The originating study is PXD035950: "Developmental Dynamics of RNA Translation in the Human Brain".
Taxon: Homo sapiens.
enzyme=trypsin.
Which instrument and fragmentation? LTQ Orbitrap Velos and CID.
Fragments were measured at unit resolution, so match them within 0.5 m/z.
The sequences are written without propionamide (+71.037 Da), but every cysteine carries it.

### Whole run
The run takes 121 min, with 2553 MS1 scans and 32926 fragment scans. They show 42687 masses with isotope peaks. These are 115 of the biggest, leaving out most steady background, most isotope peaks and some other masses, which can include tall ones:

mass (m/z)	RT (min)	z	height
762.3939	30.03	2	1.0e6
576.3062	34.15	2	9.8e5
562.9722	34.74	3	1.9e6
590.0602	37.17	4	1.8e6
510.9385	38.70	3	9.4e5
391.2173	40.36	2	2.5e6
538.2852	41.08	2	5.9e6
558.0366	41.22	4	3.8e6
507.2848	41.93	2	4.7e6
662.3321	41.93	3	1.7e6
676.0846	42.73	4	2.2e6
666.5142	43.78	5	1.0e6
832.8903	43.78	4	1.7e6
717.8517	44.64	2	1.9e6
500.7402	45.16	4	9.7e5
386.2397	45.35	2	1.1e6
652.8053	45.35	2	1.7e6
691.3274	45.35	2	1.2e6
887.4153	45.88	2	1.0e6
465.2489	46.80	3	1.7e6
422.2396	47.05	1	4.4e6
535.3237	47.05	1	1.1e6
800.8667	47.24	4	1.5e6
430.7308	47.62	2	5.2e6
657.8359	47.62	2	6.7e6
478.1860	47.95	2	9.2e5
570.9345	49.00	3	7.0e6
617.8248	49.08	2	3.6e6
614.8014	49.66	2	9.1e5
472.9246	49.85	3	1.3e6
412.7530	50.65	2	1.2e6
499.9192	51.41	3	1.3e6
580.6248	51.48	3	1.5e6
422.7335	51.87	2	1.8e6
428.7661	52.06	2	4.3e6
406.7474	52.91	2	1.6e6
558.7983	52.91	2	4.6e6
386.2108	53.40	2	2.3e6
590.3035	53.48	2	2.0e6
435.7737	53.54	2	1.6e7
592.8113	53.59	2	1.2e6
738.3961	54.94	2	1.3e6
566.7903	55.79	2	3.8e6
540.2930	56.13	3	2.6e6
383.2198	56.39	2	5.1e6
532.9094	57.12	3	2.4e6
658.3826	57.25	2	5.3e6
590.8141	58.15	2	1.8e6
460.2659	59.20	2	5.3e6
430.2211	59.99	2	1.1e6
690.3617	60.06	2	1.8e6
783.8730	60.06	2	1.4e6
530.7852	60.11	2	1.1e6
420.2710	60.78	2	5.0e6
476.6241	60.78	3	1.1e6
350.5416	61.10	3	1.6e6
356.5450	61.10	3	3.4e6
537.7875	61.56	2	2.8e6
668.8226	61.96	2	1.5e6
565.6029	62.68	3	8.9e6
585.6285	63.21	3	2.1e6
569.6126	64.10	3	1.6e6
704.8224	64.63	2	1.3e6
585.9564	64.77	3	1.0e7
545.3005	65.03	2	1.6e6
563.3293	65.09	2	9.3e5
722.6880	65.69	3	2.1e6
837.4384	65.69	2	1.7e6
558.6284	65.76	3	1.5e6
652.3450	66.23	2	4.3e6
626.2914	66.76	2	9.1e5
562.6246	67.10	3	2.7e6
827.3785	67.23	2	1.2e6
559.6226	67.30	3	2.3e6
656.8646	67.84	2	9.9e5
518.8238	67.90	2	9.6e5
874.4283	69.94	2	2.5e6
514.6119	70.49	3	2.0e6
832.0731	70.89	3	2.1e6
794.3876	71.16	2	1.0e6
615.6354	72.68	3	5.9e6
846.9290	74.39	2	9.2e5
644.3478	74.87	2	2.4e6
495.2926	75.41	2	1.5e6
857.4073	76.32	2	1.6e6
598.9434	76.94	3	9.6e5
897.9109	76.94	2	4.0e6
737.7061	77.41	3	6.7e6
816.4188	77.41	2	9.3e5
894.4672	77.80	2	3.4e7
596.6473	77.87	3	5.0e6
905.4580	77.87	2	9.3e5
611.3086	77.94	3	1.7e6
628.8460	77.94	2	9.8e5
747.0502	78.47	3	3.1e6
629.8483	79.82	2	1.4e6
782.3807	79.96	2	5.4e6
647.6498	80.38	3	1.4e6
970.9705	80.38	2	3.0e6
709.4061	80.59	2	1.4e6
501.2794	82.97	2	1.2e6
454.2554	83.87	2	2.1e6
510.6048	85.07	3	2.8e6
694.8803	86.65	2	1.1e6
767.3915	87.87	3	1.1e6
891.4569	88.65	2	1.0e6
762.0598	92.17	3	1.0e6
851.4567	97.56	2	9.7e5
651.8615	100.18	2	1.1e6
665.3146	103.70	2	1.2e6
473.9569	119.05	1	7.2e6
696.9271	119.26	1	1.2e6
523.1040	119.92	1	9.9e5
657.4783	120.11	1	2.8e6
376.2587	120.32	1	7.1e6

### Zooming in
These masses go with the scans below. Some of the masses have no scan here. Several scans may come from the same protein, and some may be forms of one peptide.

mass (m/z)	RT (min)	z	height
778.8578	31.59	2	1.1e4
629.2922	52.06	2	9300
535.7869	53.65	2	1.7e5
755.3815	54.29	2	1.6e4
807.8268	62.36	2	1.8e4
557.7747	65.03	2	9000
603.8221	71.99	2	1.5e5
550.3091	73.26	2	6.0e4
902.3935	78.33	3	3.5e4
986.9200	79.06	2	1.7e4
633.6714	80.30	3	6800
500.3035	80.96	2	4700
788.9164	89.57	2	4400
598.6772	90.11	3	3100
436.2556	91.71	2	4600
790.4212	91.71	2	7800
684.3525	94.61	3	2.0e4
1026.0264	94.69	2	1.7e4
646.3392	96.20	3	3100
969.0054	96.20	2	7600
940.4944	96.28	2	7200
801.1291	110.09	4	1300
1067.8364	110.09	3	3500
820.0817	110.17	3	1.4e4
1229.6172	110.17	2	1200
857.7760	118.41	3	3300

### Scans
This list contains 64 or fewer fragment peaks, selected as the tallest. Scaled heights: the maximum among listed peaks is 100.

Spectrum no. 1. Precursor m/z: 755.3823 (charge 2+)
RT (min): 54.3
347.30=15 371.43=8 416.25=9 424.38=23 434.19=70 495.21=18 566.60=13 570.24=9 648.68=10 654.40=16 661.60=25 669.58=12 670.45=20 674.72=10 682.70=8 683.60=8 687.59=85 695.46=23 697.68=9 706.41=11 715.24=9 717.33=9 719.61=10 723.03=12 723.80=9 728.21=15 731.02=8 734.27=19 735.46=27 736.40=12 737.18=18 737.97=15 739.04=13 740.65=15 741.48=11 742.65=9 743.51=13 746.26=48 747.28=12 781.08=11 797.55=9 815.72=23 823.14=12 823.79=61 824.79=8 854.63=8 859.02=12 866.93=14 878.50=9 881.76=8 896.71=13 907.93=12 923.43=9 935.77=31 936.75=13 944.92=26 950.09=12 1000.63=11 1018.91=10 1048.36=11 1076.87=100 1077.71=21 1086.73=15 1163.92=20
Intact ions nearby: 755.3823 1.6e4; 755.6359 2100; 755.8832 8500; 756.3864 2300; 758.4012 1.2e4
Fragment assignments:
- 347.30: y4
- 424.38: b5
- 434.19: y5
- 566.60: b7
- 669.58: y8-H2O
- 687.59: y8
- 695.46: b8
- 746.26: parent-H2O(2+)
- 815.72: y9
- 823.79: b9
- 824.79: b9 M+1
- 1076.87: b12
- 1077.71: b12 M+1
- 1086.73: y12
- 1163.92: b13
Proposed peptides:
1. AVPGVAAEQPGVSPSGS (85%)
Source protein: Mitochondrial import inner membrane translocase subunit Tim10 B (TIMM10B, Q9Y5J6)

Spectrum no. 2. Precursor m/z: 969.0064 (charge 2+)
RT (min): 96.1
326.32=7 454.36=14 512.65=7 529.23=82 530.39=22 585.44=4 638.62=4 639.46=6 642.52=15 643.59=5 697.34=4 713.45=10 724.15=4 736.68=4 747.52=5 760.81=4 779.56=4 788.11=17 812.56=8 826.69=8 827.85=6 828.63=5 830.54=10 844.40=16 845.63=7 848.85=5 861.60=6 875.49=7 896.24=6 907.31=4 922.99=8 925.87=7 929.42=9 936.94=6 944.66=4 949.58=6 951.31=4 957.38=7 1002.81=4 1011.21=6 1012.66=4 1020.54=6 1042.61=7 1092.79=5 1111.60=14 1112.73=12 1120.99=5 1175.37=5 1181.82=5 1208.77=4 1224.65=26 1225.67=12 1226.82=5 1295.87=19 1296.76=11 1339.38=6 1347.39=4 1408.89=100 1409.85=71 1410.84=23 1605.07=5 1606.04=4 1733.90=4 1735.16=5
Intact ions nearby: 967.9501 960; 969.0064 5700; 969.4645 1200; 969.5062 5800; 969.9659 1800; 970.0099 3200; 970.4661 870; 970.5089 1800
Fragment assignments:
- 529.23: y5
- 530.39: y5 M+1
- 642.52: y6
- 643.59: y6 M+1
- 713.45: b6 or y7
- 812.56: b7
- 826.69: y8
- 1012.66: b9
- 1111.60: b10
- 1112.73: b10 M+1
- 1224.65: b11 or y12
- 1295.87: b12
- 1296.76: b12 M+1
- 1408.89: b13
- 1409.85: b13 M+1
- 1605.07: b15
- 1606.04: b15 M+1
Proposed peptides:
1. SVHPYEVAEVIALPVEQG (99%)
Source protein: Protein CutA (CUTA, O60888)

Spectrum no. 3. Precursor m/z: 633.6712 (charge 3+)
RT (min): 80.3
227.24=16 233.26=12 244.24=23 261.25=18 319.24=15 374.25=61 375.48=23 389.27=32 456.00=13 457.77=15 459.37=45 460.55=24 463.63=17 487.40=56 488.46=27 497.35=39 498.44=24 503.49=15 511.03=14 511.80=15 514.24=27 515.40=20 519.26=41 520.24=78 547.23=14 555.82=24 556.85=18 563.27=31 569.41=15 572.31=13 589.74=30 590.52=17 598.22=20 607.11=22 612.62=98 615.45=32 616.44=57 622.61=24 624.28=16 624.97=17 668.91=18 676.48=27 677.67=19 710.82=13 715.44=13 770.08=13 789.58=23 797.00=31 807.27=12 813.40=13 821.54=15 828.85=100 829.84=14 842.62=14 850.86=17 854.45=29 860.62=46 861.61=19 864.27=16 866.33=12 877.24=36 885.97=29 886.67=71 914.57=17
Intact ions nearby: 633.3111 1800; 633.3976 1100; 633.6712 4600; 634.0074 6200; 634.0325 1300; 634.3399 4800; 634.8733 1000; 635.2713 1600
Fragment assignments:
- 487.40: y9(2+)
- 520.24: b10(2+)
- 555.82: b11(2+)
- 563.27: y5
- 612.62: b12(2+)
- 668.91: b13(2+)
- 676.48: y6
- 715.44: y13(2+)
- 770.08: b15(2+)
- 789.58: y7
- 828.85: y16(2+)
- 860.62: y8
- 861.61: y8 M+1
- 877.24: b17(2+)
- 885.97: y17(2+)
Proposed peptides:
1. KNGGLGHM[Oxidation]N[Deamidated]IALLSDLTK (55%)
2. KN[Deamidated]GGLGHM[Oxidation]NIALLSDLTK (40%)
The fragments leave the site open.
Source protein: Thioredoxin-dependent peroxide reductase, mitochondrial (PRDX3, P30048)

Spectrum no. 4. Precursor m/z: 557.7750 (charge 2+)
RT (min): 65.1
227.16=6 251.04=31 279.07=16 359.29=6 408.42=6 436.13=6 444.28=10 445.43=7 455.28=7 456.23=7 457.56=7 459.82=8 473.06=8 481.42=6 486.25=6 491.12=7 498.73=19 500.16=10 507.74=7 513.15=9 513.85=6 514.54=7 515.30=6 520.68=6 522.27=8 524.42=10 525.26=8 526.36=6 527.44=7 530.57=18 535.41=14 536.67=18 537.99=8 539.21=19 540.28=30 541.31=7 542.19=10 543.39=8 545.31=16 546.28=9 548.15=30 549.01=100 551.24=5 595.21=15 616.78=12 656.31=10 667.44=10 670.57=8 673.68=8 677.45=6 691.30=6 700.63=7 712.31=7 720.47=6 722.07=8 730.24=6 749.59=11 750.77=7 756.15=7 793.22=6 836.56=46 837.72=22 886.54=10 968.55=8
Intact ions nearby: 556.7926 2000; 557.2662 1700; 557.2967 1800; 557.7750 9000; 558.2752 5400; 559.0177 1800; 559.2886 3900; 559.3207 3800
Fragment assignments:
- 251.04: a2
- 279.07: b2
- 359.29: y3
- 481.42: b4
- 549.01: parent-H2O(2+)
- 749.59: y6
- 750.77: y6 M+1
- 836.56: y7
- 837.72: y7 M+1
- 968.55: b8
Proposed peptides:
1. DYSDFQIVK (98%)
Source protein: Acylphosphatase-1 (ACYP1, P07311)

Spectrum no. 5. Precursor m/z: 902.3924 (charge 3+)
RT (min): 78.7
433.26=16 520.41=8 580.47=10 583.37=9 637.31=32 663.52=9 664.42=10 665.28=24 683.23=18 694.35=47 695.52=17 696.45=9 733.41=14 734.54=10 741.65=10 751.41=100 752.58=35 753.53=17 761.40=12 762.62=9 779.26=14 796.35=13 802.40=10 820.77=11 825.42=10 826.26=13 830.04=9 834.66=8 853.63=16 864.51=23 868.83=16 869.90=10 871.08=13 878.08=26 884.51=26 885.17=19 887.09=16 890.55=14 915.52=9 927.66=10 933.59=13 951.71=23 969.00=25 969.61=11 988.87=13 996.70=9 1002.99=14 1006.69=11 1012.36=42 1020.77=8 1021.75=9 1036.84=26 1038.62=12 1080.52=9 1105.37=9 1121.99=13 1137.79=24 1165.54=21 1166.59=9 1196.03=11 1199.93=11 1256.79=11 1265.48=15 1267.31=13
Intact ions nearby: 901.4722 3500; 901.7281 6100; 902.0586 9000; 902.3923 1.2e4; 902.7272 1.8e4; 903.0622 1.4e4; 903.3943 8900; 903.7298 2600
Fragment assignments:
- 433.26: y5
- 580.47: y6
- 637.31: y7
- 665.28: b8-H2O
- 683.23: b8
- 694.35: y8
- 695.52: y8 M+1
- 733.41: y9-H2O
- 751.41: y9
- 752.58: y9 M+1
- 830.04: y20(2+)
- 834.66: b20(2+)
- 864.51: y10
- 878.08: b21(2+) or y22-H2O(2+)
- 887.09: y22(2+)
- 1006.69: b24(2+)
- 1012.36: y24(2+)
- 1038.62: y12
- 1121.99: y26(2+)
- 1165.54: b28(2+)
Proposed peptides:
1. GGGGSFGYSYGGGSGGGFSASSLGGGFGGGSR (90%)
Source protein: Keratin, type I cytoskeletal 9 (KRT9, P35527) (or a close relative), a common contaminant

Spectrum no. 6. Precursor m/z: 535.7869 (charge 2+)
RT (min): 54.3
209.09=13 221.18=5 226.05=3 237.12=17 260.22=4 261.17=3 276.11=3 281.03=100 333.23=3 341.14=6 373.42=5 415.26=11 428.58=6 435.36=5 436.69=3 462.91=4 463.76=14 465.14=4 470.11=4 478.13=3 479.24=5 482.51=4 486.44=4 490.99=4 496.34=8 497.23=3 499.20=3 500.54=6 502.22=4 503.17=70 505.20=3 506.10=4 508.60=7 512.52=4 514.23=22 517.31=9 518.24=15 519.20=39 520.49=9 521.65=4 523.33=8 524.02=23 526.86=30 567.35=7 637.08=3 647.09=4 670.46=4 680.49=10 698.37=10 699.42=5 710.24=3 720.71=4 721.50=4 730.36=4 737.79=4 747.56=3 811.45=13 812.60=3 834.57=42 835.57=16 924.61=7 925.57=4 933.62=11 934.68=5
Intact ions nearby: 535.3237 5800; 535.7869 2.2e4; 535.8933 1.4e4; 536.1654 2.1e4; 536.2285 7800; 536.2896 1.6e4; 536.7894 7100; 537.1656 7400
Fragment assignments:
- 209.09: a2
- 237.12: b2
- 260.22: y2
- 333.23: b3-H2O
- 373.42: y3
- 526.86: parent-H2O(2+)
- 680.49: b6-H2O
- 698.37: b6
- 699.42: b6 M+1
- 811.45: b7
- 812.60: b7 M+1
- 834.57: y7
- 835.57: y7 M+1
- 924.61: b8
- 925.57: b8 M+1
- 933.62: y8
- 934.68: y8 M+1
Proposed peptides:
1. HVNMSELIK (99%)
Source protein: Microtubule-associated protein 1 light chain 3 beta 2 (MAP1LC3B2, A6NCE7) (or a close relative)

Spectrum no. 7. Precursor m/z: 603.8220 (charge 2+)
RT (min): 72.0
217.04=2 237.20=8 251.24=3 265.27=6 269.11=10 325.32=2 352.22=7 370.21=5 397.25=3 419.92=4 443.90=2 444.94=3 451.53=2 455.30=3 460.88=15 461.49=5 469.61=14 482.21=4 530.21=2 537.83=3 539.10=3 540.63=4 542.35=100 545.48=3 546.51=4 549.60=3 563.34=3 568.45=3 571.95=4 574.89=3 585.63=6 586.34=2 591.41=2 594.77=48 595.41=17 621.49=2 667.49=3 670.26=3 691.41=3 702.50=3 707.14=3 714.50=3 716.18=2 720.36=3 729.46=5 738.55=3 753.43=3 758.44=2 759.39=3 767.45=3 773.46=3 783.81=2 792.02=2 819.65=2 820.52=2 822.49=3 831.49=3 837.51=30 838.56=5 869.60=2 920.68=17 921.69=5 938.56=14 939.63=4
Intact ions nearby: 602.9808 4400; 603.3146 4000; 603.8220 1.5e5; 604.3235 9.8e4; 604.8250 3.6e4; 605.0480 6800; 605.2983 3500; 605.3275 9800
Fragment assignments:
- 269.11: y2
- 352.22: y3-H2O
- 370.21: y3
- 594.77: parent-H2O(2+)
- 667.49: b7
- 720.36: b8-H2O
- 738.55: b8
- 820.52: b9-NH3
- 837.51: b9
- 838.56: b9 M+1
- 920.68: b10-H2O
- 921.69: b10-H2O M+1
- 938.56: b10
- 939.63: b10 M+1
Proposed peptides:
1. TPALVNAAVTYS (80%)
Source protein: ATP synthase F(0) complex subunit g, mitochondrial (ATP5MG, O75964), if the peptide is right

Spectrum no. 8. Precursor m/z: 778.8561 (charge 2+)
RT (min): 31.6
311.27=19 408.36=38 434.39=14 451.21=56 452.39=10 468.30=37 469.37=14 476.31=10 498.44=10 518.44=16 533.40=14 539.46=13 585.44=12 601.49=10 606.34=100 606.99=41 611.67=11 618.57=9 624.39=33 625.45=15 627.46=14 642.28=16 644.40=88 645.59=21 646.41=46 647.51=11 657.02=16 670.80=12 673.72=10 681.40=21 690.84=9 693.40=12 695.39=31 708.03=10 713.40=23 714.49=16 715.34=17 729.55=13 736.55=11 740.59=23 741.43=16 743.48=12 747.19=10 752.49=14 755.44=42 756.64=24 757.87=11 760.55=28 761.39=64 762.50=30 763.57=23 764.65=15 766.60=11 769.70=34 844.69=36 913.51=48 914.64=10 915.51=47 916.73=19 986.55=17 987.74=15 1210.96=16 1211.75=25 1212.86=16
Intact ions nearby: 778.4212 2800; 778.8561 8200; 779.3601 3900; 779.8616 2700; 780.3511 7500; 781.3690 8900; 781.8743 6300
Fragment assignments:
- 476.31: y4
- 606.34: y12(2+)
- 624.39: b6-H2O
- 625.45: b6-H2O M+1
- 642.28: b6
- 644.40: y6
- 645.59: y6 M+1
- 695.39: b7-H2O
- 713.40: b7
- 769.70: parent-H2O(2+)
- 844.69: y8
- 913.51: b9
- 914.64: b9 M+1
- 915.51: y9
- 986.55: y10
- 1211.75: y12
- 1212.86: y12 M+1
Proposed peptides:
1. ESEPQAAAEPAEAKE (99%)
Source protein: Brain acid soluble protein 1 (BASP1, P80723)

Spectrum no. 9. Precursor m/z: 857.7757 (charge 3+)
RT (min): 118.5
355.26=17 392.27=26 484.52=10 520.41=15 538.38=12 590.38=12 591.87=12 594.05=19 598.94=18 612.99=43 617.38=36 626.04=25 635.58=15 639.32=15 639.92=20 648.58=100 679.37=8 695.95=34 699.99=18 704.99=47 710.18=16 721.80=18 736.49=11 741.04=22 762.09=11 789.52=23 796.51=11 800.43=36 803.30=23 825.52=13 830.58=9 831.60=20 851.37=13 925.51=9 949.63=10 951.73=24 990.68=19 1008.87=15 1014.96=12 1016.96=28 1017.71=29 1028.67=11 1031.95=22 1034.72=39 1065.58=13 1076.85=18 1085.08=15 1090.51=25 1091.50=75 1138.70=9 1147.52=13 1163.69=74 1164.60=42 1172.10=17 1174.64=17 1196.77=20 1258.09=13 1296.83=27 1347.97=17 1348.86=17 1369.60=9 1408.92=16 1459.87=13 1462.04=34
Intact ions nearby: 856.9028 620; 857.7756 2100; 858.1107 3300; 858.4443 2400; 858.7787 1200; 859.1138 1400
Fragment assignments:
- 392.27: y3
- 612.99: b11(2+)
- 648.58: b12(2+)
- 695.95: b13-H2O(2+)
- 704.99: b13(2+)
- 710.18: y6
- 803.30: b15(2+)
- 1016.96: b19(2+)
- 1090.51: b20(2+)
- 1163.69: y10
- 1164.60: y10 M+1
- 1408.92: b13
Proposed peptides:
1. SVHPYEVAEVIALPVEQGNFPYL (80%)
Source protein: Protein CutA (CUTA, O60888), if the peptide is right

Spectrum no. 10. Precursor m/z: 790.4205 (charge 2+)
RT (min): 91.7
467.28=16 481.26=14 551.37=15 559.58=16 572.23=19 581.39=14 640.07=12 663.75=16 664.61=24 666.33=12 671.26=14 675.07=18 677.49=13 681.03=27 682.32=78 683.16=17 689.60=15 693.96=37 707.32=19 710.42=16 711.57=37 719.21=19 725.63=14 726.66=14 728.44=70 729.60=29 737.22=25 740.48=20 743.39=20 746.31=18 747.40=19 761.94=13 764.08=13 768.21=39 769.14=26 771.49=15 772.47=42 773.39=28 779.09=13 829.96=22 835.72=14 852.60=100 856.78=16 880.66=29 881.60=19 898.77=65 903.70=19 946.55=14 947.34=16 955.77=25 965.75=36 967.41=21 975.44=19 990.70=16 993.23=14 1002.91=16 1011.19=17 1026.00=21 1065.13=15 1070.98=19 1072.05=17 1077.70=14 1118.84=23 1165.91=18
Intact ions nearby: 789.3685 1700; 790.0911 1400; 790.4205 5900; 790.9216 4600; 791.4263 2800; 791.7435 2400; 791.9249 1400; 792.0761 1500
Fragment assignments:
- 682.32: y6
- 683.16: y6 M+1
- 711.57: b7-NH3
- 728.44: b7
- 729.60: b7 M+1
- 852.60: y8
- 880.66: b9-H2O
- 881.60: b9-H2O M+1
- 898.77: b9
- 955.77: b10
- 965.75: y9
- 1118.84: b11
- 1165.91: y11
Proposed peptides:
1. VNNSSLIGLGYTQTL (45%)
Source protein: Non-selective voltage-gated ion channel VDAC1 (VDAC1, P21796), if the peptide is right

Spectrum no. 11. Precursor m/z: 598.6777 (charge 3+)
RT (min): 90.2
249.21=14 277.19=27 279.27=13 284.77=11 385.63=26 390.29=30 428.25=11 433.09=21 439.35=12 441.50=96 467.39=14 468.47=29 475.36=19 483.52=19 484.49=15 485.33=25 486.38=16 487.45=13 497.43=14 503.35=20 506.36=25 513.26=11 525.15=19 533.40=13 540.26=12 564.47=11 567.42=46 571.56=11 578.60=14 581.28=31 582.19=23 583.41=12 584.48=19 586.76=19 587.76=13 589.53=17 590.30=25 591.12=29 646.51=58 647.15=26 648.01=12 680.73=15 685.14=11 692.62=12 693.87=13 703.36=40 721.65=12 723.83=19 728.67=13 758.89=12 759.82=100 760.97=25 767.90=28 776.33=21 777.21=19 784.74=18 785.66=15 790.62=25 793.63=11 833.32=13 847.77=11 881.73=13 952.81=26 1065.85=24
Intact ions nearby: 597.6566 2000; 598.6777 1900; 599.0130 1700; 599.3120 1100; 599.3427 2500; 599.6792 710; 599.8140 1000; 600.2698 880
Fragment assignments: none made
Proposed peptides: no peptide assigned

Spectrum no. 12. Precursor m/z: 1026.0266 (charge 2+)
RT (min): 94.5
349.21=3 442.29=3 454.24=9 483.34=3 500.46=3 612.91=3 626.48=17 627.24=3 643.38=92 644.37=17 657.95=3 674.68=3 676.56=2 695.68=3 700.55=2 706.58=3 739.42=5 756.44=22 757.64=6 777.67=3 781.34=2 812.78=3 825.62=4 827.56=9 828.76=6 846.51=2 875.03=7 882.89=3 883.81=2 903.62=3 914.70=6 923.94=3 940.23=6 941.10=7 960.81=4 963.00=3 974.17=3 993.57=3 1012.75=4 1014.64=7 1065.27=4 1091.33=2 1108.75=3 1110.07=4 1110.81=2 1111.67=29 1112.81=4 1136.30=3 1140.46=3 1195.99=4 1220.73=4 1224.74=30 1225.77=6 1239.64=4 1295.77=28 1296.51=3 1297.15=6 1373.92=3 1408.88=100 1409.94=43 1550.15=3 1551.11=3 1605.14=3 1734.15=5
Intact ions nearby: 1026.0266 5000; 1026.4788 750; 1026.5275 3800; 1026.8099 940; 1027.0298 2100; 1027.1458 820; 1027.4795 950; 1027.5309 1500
Compared with scan 2, the neutral mass is about 114.04 Da heavier. The peaks in common include that scan's b10, b12 and b13. Shifted by that mass: that scan's y5 to 643.38 (y6 here), y6 to 756.44 (y7 here).
Fragment assignments:
- 626.48: y6-NH3
- 643.38: y6
- 644.37: y6 M+1
- 739.42: y7-NH3
- 756.44: y7
- 757.64: y7 M+1
- 827.56: y8
- 828.76: y8 M+1
- 1111.67: b10
- 1112.81: b10 M+1
- 1224.74: b11
- 1225.77: b11 M+1
- 1295.77: b12
- 1408.88: b13
- 1409.94: b13 M+1
- 1734.15: b16
Proposed peptides:
1. SVHPYEVAEVIALPVEQGN (99%)
Source protein: Protein CutA (CUTA, O60888)

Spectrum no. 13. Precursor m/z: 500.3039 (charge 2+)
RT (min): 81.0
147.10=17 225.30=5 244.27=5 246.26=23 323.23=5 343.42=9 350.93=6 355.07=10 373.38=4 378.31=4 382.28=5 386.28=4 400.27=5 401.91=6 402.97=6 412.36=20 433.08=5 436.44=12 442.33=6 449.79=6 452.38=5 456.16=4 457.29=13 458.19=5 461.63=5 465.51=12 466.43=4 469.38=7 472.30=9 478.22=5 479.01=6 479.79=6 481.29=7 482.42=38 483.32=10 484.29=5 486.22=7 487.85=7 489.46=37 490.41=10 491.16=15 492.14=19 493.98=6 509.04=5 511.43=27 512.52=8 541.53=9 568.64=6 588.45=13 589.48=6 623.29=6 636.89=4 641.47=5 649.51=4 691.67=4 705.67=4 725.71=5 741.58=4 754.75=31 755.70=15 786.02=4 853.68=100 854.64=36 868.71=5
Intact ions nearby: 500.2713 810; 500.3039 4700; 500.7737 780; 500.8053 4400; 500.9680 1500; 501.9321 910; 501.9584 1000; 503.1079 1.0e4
Fragment assignments:
- 147.10: y1
- 225.30: b2-NH3
- 246.26: y2
- 412.36: b4
- 472.30: y4-NH3
- 489.46: y4
- 490.41: y4 M+1
- 491.16: parent-H2O(2+)
- 511.43: b5
- 512.52: b5 M+1
- 568.64: b6
- 588.45: y5
- 589.48: y5 M+1
- 741.58: y7-NH3
- 754.75: b7
- 755.70: b7 M+1
- 853.68: b8
- 854.64: b8 M+1
Proposed peptides:
1. KLGLVGWVQ (95%)
Source protein: Acylphosphatase-1 (ACYP1, P07311)

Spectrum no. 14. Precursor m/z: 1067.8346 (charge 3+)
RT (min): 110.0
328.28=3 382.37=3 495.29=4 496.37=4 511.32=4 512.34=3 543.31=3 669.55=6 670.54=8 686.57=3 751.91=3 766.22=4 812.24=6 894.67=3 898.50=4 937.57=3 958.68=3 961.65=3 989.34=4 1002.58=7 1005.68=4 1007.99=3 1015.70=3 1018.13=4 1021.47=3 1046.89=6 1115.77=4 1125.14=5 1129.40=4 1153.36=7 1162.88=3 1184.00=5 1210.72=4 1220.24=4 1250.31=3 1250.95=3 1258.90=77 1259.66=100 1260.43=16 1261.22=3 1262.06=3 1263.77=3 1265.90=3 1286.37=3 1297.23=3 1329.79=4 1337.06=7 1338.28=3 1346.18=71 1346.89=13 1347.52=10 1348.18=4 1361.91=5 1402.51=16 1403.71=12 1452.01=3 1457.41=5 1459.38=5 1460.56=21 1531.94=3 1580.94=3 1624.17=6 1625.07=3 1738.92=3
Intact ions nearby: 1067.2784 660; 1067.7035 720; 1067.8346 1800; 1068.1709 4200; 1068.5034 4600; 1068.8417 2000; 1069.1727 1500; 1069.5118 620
Fragment assignments:
- 766.22: b8-NH3
- 961.65: y18(2+)
- 1018.13: y19(2+)
- 1258.90: y24(2+)
- 1402.51: y26(2+)
- 1459.38: y27(2+)
Proposed peptides:
1. AAAANLCPGDVILAIDGFGTESMTHADAQDR (90%)
Source protein: PDZ and LIM domain protein 3 (PDLIM3, Q53GG5)

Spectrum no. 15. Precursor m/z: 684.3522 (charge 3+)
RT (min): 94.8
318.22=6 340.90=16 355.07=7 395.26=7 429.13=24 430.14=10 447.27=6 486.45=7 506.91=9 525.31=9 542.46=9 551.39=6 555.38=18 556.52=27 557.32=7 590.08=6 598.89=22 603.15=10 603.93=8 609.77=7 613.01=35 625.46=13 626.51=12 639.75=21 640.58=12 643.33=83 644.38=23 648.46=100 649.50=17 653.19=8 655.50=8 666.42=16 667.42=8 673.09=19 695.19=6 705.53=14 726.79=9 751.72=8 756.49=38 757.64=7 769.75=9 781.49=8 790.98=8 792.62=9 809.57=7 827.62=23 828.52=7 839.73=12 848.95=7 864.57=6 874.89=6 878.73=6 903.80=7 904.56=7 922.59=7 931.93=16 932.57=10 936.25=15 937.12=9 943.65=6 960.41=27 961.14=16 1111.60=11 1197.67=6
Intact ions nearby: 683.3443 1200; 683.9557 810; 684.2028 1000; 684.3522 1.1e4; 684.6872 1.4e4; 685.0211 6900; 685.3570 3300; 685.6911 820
The same neutral mass as scan 12, at another charge and at about the same time. The peaks in common include that scan's b10, y6, y7 and y8.
Fragment assignments:
- 318.22: y3
- 447.27: y4
- 506.91: b9(2+)
- 556.52: b10(2+)
- 613.01: b11(2+)
- 643.33: y6
- 644.38: y6 M+1
- 648.46: b12(2+)
- 756.49: y7
- 757.64: y7 M+1
- 809.57: y8-H2O
- 827.62: y8
- 828.52: y8 M+1
- 931.93: b17(2+)
- 960.41: b18(2+)
- 1111.60: b10
Proposed peptides:
1. SVHPYEVAEVIALPVEQGN (99%)
Source protein: Protein CutA (CUTA, O60888)

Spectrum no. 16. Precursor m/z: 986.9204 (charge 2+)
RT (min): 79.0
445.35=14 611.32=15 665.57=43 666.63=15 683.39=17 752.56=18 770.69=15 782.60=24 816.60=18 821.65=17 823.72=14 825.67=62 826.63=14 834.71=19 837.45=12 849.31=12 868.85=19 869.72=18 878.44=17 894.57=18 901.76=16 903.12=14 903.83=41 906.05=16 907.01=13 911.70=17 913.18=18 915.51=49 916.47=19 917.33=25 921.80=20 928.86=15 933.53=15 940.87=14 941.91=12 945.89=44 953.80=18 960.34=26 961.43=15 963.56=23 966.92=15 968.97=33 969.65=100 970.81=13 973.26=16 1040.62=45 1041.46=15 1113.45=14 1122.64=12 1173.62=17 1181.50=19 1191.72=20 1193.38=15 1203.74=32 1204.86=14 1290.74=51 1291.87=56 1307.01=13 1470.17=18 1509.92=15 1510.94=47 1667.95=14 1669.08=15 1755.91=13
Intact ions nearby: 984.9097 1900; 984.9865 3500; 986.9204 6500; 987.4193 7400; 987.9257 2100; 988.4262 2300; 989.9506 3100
Fragment assignments:
- 445.35: b6-H2O
- 665.57: b8-H2O
- 666.63: b8-H2O M+1
- 683.39: b8
- 752.56: b9-H2O
- 782.60: y9
- 915.51: b10-H2O
- 916.47: b10-H2O M+1
- 933.53: b10
- 1040.62: y13
- 1041.46: y13 M+1
- 1173.62: b14-H2O
- 1191.72: b14
- 1203.74: y14
- 1204.86: y14 M+1
- 1290.74: y15
- 1509.92: b18
- 1510.94: y17
- 1667.95: b20
- 1669.08: b20 M+1
Proposed peptides:
1. GGGGSFGYSYGGGSGGGFSASSL (90%)
Source protein: Keratin, type I cytoskeletal 9 (KRT9, P35527) (or a close relative), a common contaminant

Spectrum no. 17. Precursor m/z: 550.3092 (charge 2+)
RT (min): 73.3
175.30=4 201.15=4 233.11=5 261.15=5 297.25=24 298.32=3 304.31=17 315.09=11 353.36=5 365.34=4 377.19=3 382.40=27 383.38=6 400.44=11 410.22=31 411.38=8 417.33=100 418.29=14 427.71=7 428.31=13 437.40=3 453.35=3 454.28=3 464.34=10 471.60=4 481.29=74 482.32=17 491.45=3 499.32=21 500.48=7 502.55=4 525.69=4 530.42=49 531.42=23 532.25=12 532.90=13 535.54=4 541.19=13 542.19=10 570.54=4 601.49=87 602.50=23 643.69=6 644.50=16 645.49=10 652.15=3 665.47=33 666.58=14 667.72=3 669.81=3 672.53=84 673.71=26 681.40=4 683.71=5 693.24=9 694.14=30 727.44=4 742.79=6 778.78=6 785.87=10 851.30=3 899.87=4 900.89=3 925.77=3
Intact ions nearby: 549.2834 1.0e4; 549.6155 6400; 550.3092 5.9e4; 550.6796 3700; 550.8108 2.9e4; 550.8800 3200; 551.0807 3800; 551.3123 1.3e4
Fragment assignments:
- 175.30: y1
- 201.15: b2
- 297.25: b3-H2O
- 304.31: y2
- 315.09: b3
- 410.22: b4-H2O
- 417.33: y3
- 418.29: y3 M+1
- 428.31: b4
- 481.29: b5-H2O
- 499.32: b5
- 500.48: b5 M+1
- 530.42: y4
- 531.42: y4 M+1
- 541.19: parent-H2O(2+)
- 601.49: y5
- 602.50: y5 M+1
- 665.47: b7-H2O
- 666.58: b7-H2O M+1
- 672.53: y6
- 673.71: y6 M+1
Proposed peptides:
1. EANLAAIIER (99%)
Source protein: Stathmin-2 (STMN2, Q93045)

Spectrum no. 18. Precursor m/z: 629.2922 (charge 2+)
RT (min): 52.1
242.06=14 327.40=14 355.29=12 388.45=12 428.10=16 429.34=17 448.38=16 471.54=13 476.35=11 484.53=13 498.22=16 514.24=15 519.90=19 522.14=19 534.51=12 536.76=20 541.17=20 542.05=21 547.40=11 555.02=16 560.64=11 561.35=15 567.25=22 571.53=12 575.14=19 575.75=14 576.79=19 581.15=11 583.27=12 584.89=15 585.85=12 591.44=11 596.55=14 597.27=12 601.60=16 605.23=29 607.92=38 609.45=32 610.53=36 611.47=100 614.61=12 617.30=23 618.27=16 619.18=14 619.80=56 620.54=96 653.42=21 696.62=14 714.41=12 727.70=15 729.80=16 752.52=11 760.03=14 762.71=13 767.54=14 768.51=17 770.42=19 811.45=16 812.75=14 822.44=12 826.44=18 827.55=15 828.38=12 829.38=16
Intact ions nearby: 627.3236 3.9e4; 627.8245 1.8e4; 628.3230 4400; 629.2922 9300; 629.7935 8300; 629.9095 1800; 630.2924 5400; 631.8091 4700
Fragment assignments: none made
Proposed peptides: no confident match

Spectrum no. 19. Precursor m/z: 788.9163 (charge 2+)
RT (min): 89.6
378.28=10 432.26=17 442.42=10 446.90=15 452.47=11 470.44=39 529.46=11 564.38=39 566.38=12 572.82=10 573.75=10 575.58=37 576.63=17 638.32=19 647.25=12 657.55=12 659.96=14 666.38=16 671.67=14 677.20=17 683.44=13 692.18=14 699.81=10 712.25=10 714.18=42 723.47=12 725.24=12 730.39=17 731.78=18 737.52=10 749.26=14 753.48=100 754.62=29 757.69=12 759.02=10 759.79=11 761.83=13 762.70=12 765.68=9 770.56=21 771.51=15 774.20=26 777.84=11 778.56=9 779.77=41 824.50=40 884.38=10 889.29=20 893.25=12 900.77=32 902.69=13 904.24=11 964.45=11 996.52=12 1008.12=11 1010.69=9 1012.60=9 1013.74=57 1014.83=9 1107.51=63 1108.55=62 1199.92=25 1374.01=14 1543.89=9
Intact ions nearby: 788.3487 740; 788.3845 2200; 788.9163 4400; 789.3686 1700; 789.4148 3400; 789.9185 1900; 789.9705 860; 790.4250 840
Fragment assignments:
- 378.28: y4
- 442.42: a4
- 452.47: b4-H2O
- 470.44: b4
- 564.38: y6
- 677.20: y7
- 753.48: b7
- 754.62: b7 M+1
- 779.77: parent-H2O(2+)
- 824.50: y8
- 900.77: b8
- 1010.69: y10
- 1013.74: b9
- 1014.83: b9 M+1
- 1107.51: y11
- 1199.92: b11
- 1374.01: b13
Proposed peptides:
1. KIDIPSVFIGESSAN (99%)
Source protein: E3 ubiquitin-protein ligase RNF13 (RNF13, O43567)

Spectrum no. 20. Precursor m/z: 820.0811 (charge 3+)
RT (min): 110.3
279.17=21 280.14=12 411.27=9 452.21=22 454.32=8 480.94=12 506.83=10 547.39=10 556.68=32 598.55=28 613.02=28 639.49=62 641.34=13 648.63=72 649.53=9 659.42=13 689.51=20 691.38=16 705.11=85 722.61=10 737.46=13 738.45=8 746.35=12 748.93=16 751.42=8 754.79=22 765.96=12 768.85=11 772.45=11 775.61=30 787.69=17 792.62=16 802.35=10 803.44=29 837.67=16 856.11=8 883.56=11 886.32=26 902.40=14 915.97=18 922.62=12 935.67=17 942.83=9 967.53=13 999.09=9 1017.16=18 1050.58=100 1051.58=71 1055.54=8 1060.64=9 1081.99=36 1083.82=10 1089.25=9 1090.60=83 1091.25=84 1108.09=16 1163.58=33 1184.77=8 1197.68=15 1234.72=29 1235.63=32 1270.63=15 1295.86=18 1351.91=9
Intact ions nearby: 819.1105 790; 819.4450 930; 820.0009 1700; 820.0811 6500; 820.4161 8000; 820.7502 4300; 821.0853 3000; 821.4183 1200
Against scan 12, the neutral mass is about 407.18 Da heavier. Recurring here: that scan's b12. Shifted by that mass: that scan's y6 to 1050.58 (y9 here), y7 to 1163.58 (y10 here), y8 to 1234.72 (y11 here).
Fragment assignments:
- 279.17: y2
- 506.83: b9(2+)
- 556.68: b10(2+)
- 613.02: b11(2+)
- 639.49: b12-H2O(2+)
- 648.63: b12(2+)
- 705.11: b13(2+)
- 883.56: b8
- 922.62: b17-H2O(2+)
- 1017.16: b19(2+)
- 1050.58: y9
- 1051.58: y9 M+1
- 1090.60: b20(2+)
- 1163.58: y10
- 1234.72: y11
- 1295.86: b12
Proposed peptides:
1. SVHPYEVAEVIALPVEQGNFPY (90%)
Source protein: Protein CutA (CUTA, O60888)

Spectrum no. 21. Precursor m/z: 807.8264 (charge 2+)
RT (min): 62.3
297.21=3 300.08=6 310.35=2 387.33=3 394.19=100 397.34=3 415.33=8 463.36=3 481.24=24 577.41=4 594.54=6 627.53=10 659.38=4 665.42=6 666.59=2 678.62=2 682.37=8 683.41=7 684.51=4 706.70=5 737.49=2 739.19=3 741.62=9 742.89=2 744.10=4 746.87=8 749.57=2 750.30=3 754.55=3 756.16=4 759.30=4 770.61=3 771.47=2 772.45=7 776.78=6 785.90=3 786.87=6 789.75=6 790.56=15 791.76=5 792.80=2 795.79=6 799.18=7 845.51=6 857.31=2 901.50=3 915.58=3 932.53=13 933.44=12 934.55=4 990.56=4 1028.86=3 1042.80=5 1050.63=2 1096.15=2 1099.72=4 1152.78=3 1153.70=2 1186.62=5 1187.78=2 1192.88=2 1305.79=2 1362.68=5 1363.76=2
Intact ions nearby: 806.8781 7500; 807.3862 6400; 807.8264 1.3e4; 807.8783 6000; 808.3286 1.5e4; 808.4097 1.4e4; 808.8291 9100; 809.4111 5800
Relative to scan 16, the neutral mass is about 358.19 Da lighter. Recurring here: that scan's b8. Moved by the same mass: scan 16's y13 to 682.37 (y9 here), y14 to 845.51 (y10 here), y15 to 932.53 (y11 here).
Fragment assignments:
- 310.35: y3
- 463.36: b6
- 665.42: b8-H2O
- 666.59: b8-H2O M+1
- 682.37: y9
- 683.41: b8
- 684.51: b8 M+1
- 845.51: y10
- 932.53: y11
- 990.56: b11
- 1362.68: b17
- 1363.76: b17 M+1
Proposed peptides:
1. GGGGSFGYSYGGGSGGGFS (85%)
Source protein: Keratin, type I cytoskeletal 9 (KRT9, P35527) (or a close relative), a common contaminant

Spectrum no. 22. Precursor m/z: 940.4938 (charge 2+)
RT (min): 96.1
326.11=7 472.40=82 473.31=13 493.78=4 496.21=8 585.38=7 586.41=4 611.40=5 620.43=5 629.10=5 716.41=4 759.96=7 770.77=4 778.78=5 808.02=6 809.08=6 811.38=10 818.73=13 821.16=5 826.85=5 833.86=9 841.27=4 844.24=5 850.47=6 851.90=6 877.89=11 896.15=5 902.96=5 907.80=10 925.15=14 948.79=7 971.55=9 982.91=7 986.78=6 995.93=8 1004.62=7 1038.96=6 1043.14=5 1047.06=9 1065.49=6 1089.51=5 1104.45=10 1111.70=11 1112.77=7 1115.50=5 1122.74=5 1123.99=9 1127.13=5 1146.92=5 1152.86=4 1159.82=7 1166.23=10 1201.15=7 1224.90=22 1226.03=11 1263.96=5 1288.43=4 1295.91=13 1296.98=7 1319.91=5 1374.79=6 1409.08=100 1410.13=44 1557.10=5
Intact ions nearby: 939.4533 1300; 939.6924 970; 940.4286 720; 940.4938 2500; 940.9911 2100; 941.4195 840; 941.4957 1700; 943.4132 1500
Fragment assignments: none made
Proposed peptides: unidentified

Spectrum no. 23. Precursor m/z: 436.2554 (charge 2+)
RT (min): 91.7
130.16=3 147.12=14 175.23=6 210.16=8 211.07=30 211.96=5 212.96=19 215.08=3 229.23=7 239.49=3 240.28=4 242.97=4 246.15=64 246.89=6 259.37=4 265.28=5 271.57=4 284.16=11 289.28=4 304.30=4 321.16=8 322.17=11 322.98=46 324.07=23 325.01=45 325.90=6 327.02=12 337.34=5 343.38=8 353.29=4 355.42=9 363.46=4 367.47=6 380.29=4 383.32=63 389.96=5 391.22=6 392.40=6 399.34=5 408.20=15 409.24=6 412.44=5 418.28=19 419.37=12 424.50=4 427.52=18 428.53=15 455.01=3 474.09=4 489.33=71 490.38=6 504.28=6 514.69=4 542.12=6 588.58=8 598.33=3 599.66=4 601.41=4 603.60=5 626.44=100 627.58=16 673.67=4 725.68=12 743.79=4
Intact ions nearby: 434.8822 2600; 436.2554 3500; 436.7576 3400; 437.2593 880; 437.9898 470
Compared with scan 13, the neutral mass is about 128.10 Da lighter. Shared peaks include that scan's y1, y2 and y4. Shifted by that mass: scan 13's b4 to 284.16 (b3 here), b5 to 383.32 (b4 here), b7 to 626.44 (b6 here).
Fragment assignments:
- 130.16: y1-NH3
- 147.12: y1
- 229.23: y2-NH3
- 246.15: y2
- 284.16: b3
- 383.32: b4
- 427.52: parent-H2O(2+)
- 489.33: y4
- 490.38: y4 M+1
- 626.44: b6
- 627.58: b6 M+1
Proposed peptides:
1. LGLVGWVQ (90%)
Source protein: Acylphosphatase-1 (ACYP1, P07311)

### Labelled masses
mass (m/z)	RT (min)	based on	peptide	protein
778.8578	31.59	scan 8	ESEPQAAAEPAEAKE	BASP1
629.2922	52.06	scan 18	unlabelled	-
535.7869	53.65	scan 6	HVNMSELIK	MAP1LC3B2 (or a close relative)
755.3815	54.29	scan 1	AVPGVAAEQPGVSPSGS	TIMM10B
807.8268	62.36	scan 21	GGGGSFGYSYGGGSGGGFS	KRT9 (or a close relative), a contaminant
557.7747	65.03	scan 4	DYSDFQIVK	ACYP1
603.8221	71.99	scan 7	TPALVNAAVTYS (uncertain)	ATP5MG, if the peptide is right
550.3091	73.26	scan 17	EANLAAIIER	STMN2
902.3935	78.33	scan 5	GGGGSFGYSYGGGSGGGFSASSLGGGFGGGSR	KRT9 (or a close relative), a contaminant
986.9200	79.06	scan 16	GGGGSFGYSYGGGSGGGFSASSL	KRT9 (or a close relative), a contaminant
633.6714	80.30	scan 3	KNGGLGHM[Oxidation]N[Deamidated]IALLSDLTK (site uncertain)	PRDX3
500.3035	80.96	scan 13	KLGLVGWVQ	ACYP1
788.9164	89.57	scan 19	KIDIPSVFIGESSAN	RNF13
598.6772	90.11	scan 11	unlabelled	-
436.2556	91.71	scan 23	LGLVGWVQ	ACYP1
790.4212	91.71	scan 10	VNNSSLIGLGYTQTL (only a guess)	VDAC1, if the peptide is right
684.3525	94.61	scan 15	SVHPYEVAEVIALPVEQGN	CUTA
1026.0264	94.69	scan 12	SVHPYEVAEVIALPVEQGN	CUTA
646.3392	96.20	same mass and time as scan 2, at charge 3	SVHPYEVAEVIALPVEQG	CUTA
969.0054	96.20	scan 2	SVHPYEVAEVIALPVEQG	CUTA
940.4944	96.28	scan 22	unlabelled	-
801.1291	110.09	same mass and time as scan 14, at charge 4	AAAANLCPGDVILAIDGFGTESMTHADAQDR	PDLIM3
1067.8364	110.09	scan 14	AAAANLCPGDVILAIDGFGTESMTHADAQDR	PDLIM3
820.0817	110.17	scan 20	SVHPYEVAEVIALPVEQGNFPY	CUTA
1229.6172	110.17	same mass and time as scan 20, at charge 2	SVHPYEVAEVIALPVEQGNFPY	CUTA
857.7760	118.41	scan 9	SVHPYEVAEVIALPVEQGNFPYL (uncertain)	CUTA, if the peptide is right

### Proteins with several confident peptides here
- Scans 2, 12, 15 and 20: 3 peptides of Protein CutA (CUTA, O60888). These scans cover residues 139-160 of its 179 residues. Scan 9 may belong here too.
- Scans 4, 13 and 23: 3 peptides of Acylphosphatase-1 (ACYP1, P07311). These scans cover residues 33-41 and 91-99 of its 99 residues.
- Scans 5, 16 and 21: 3 peptides of Keratin, type I cytoskeletal 9 (KRT9, P35527), a common contaminant. These scans cover residues 64-95 of its 623 residues.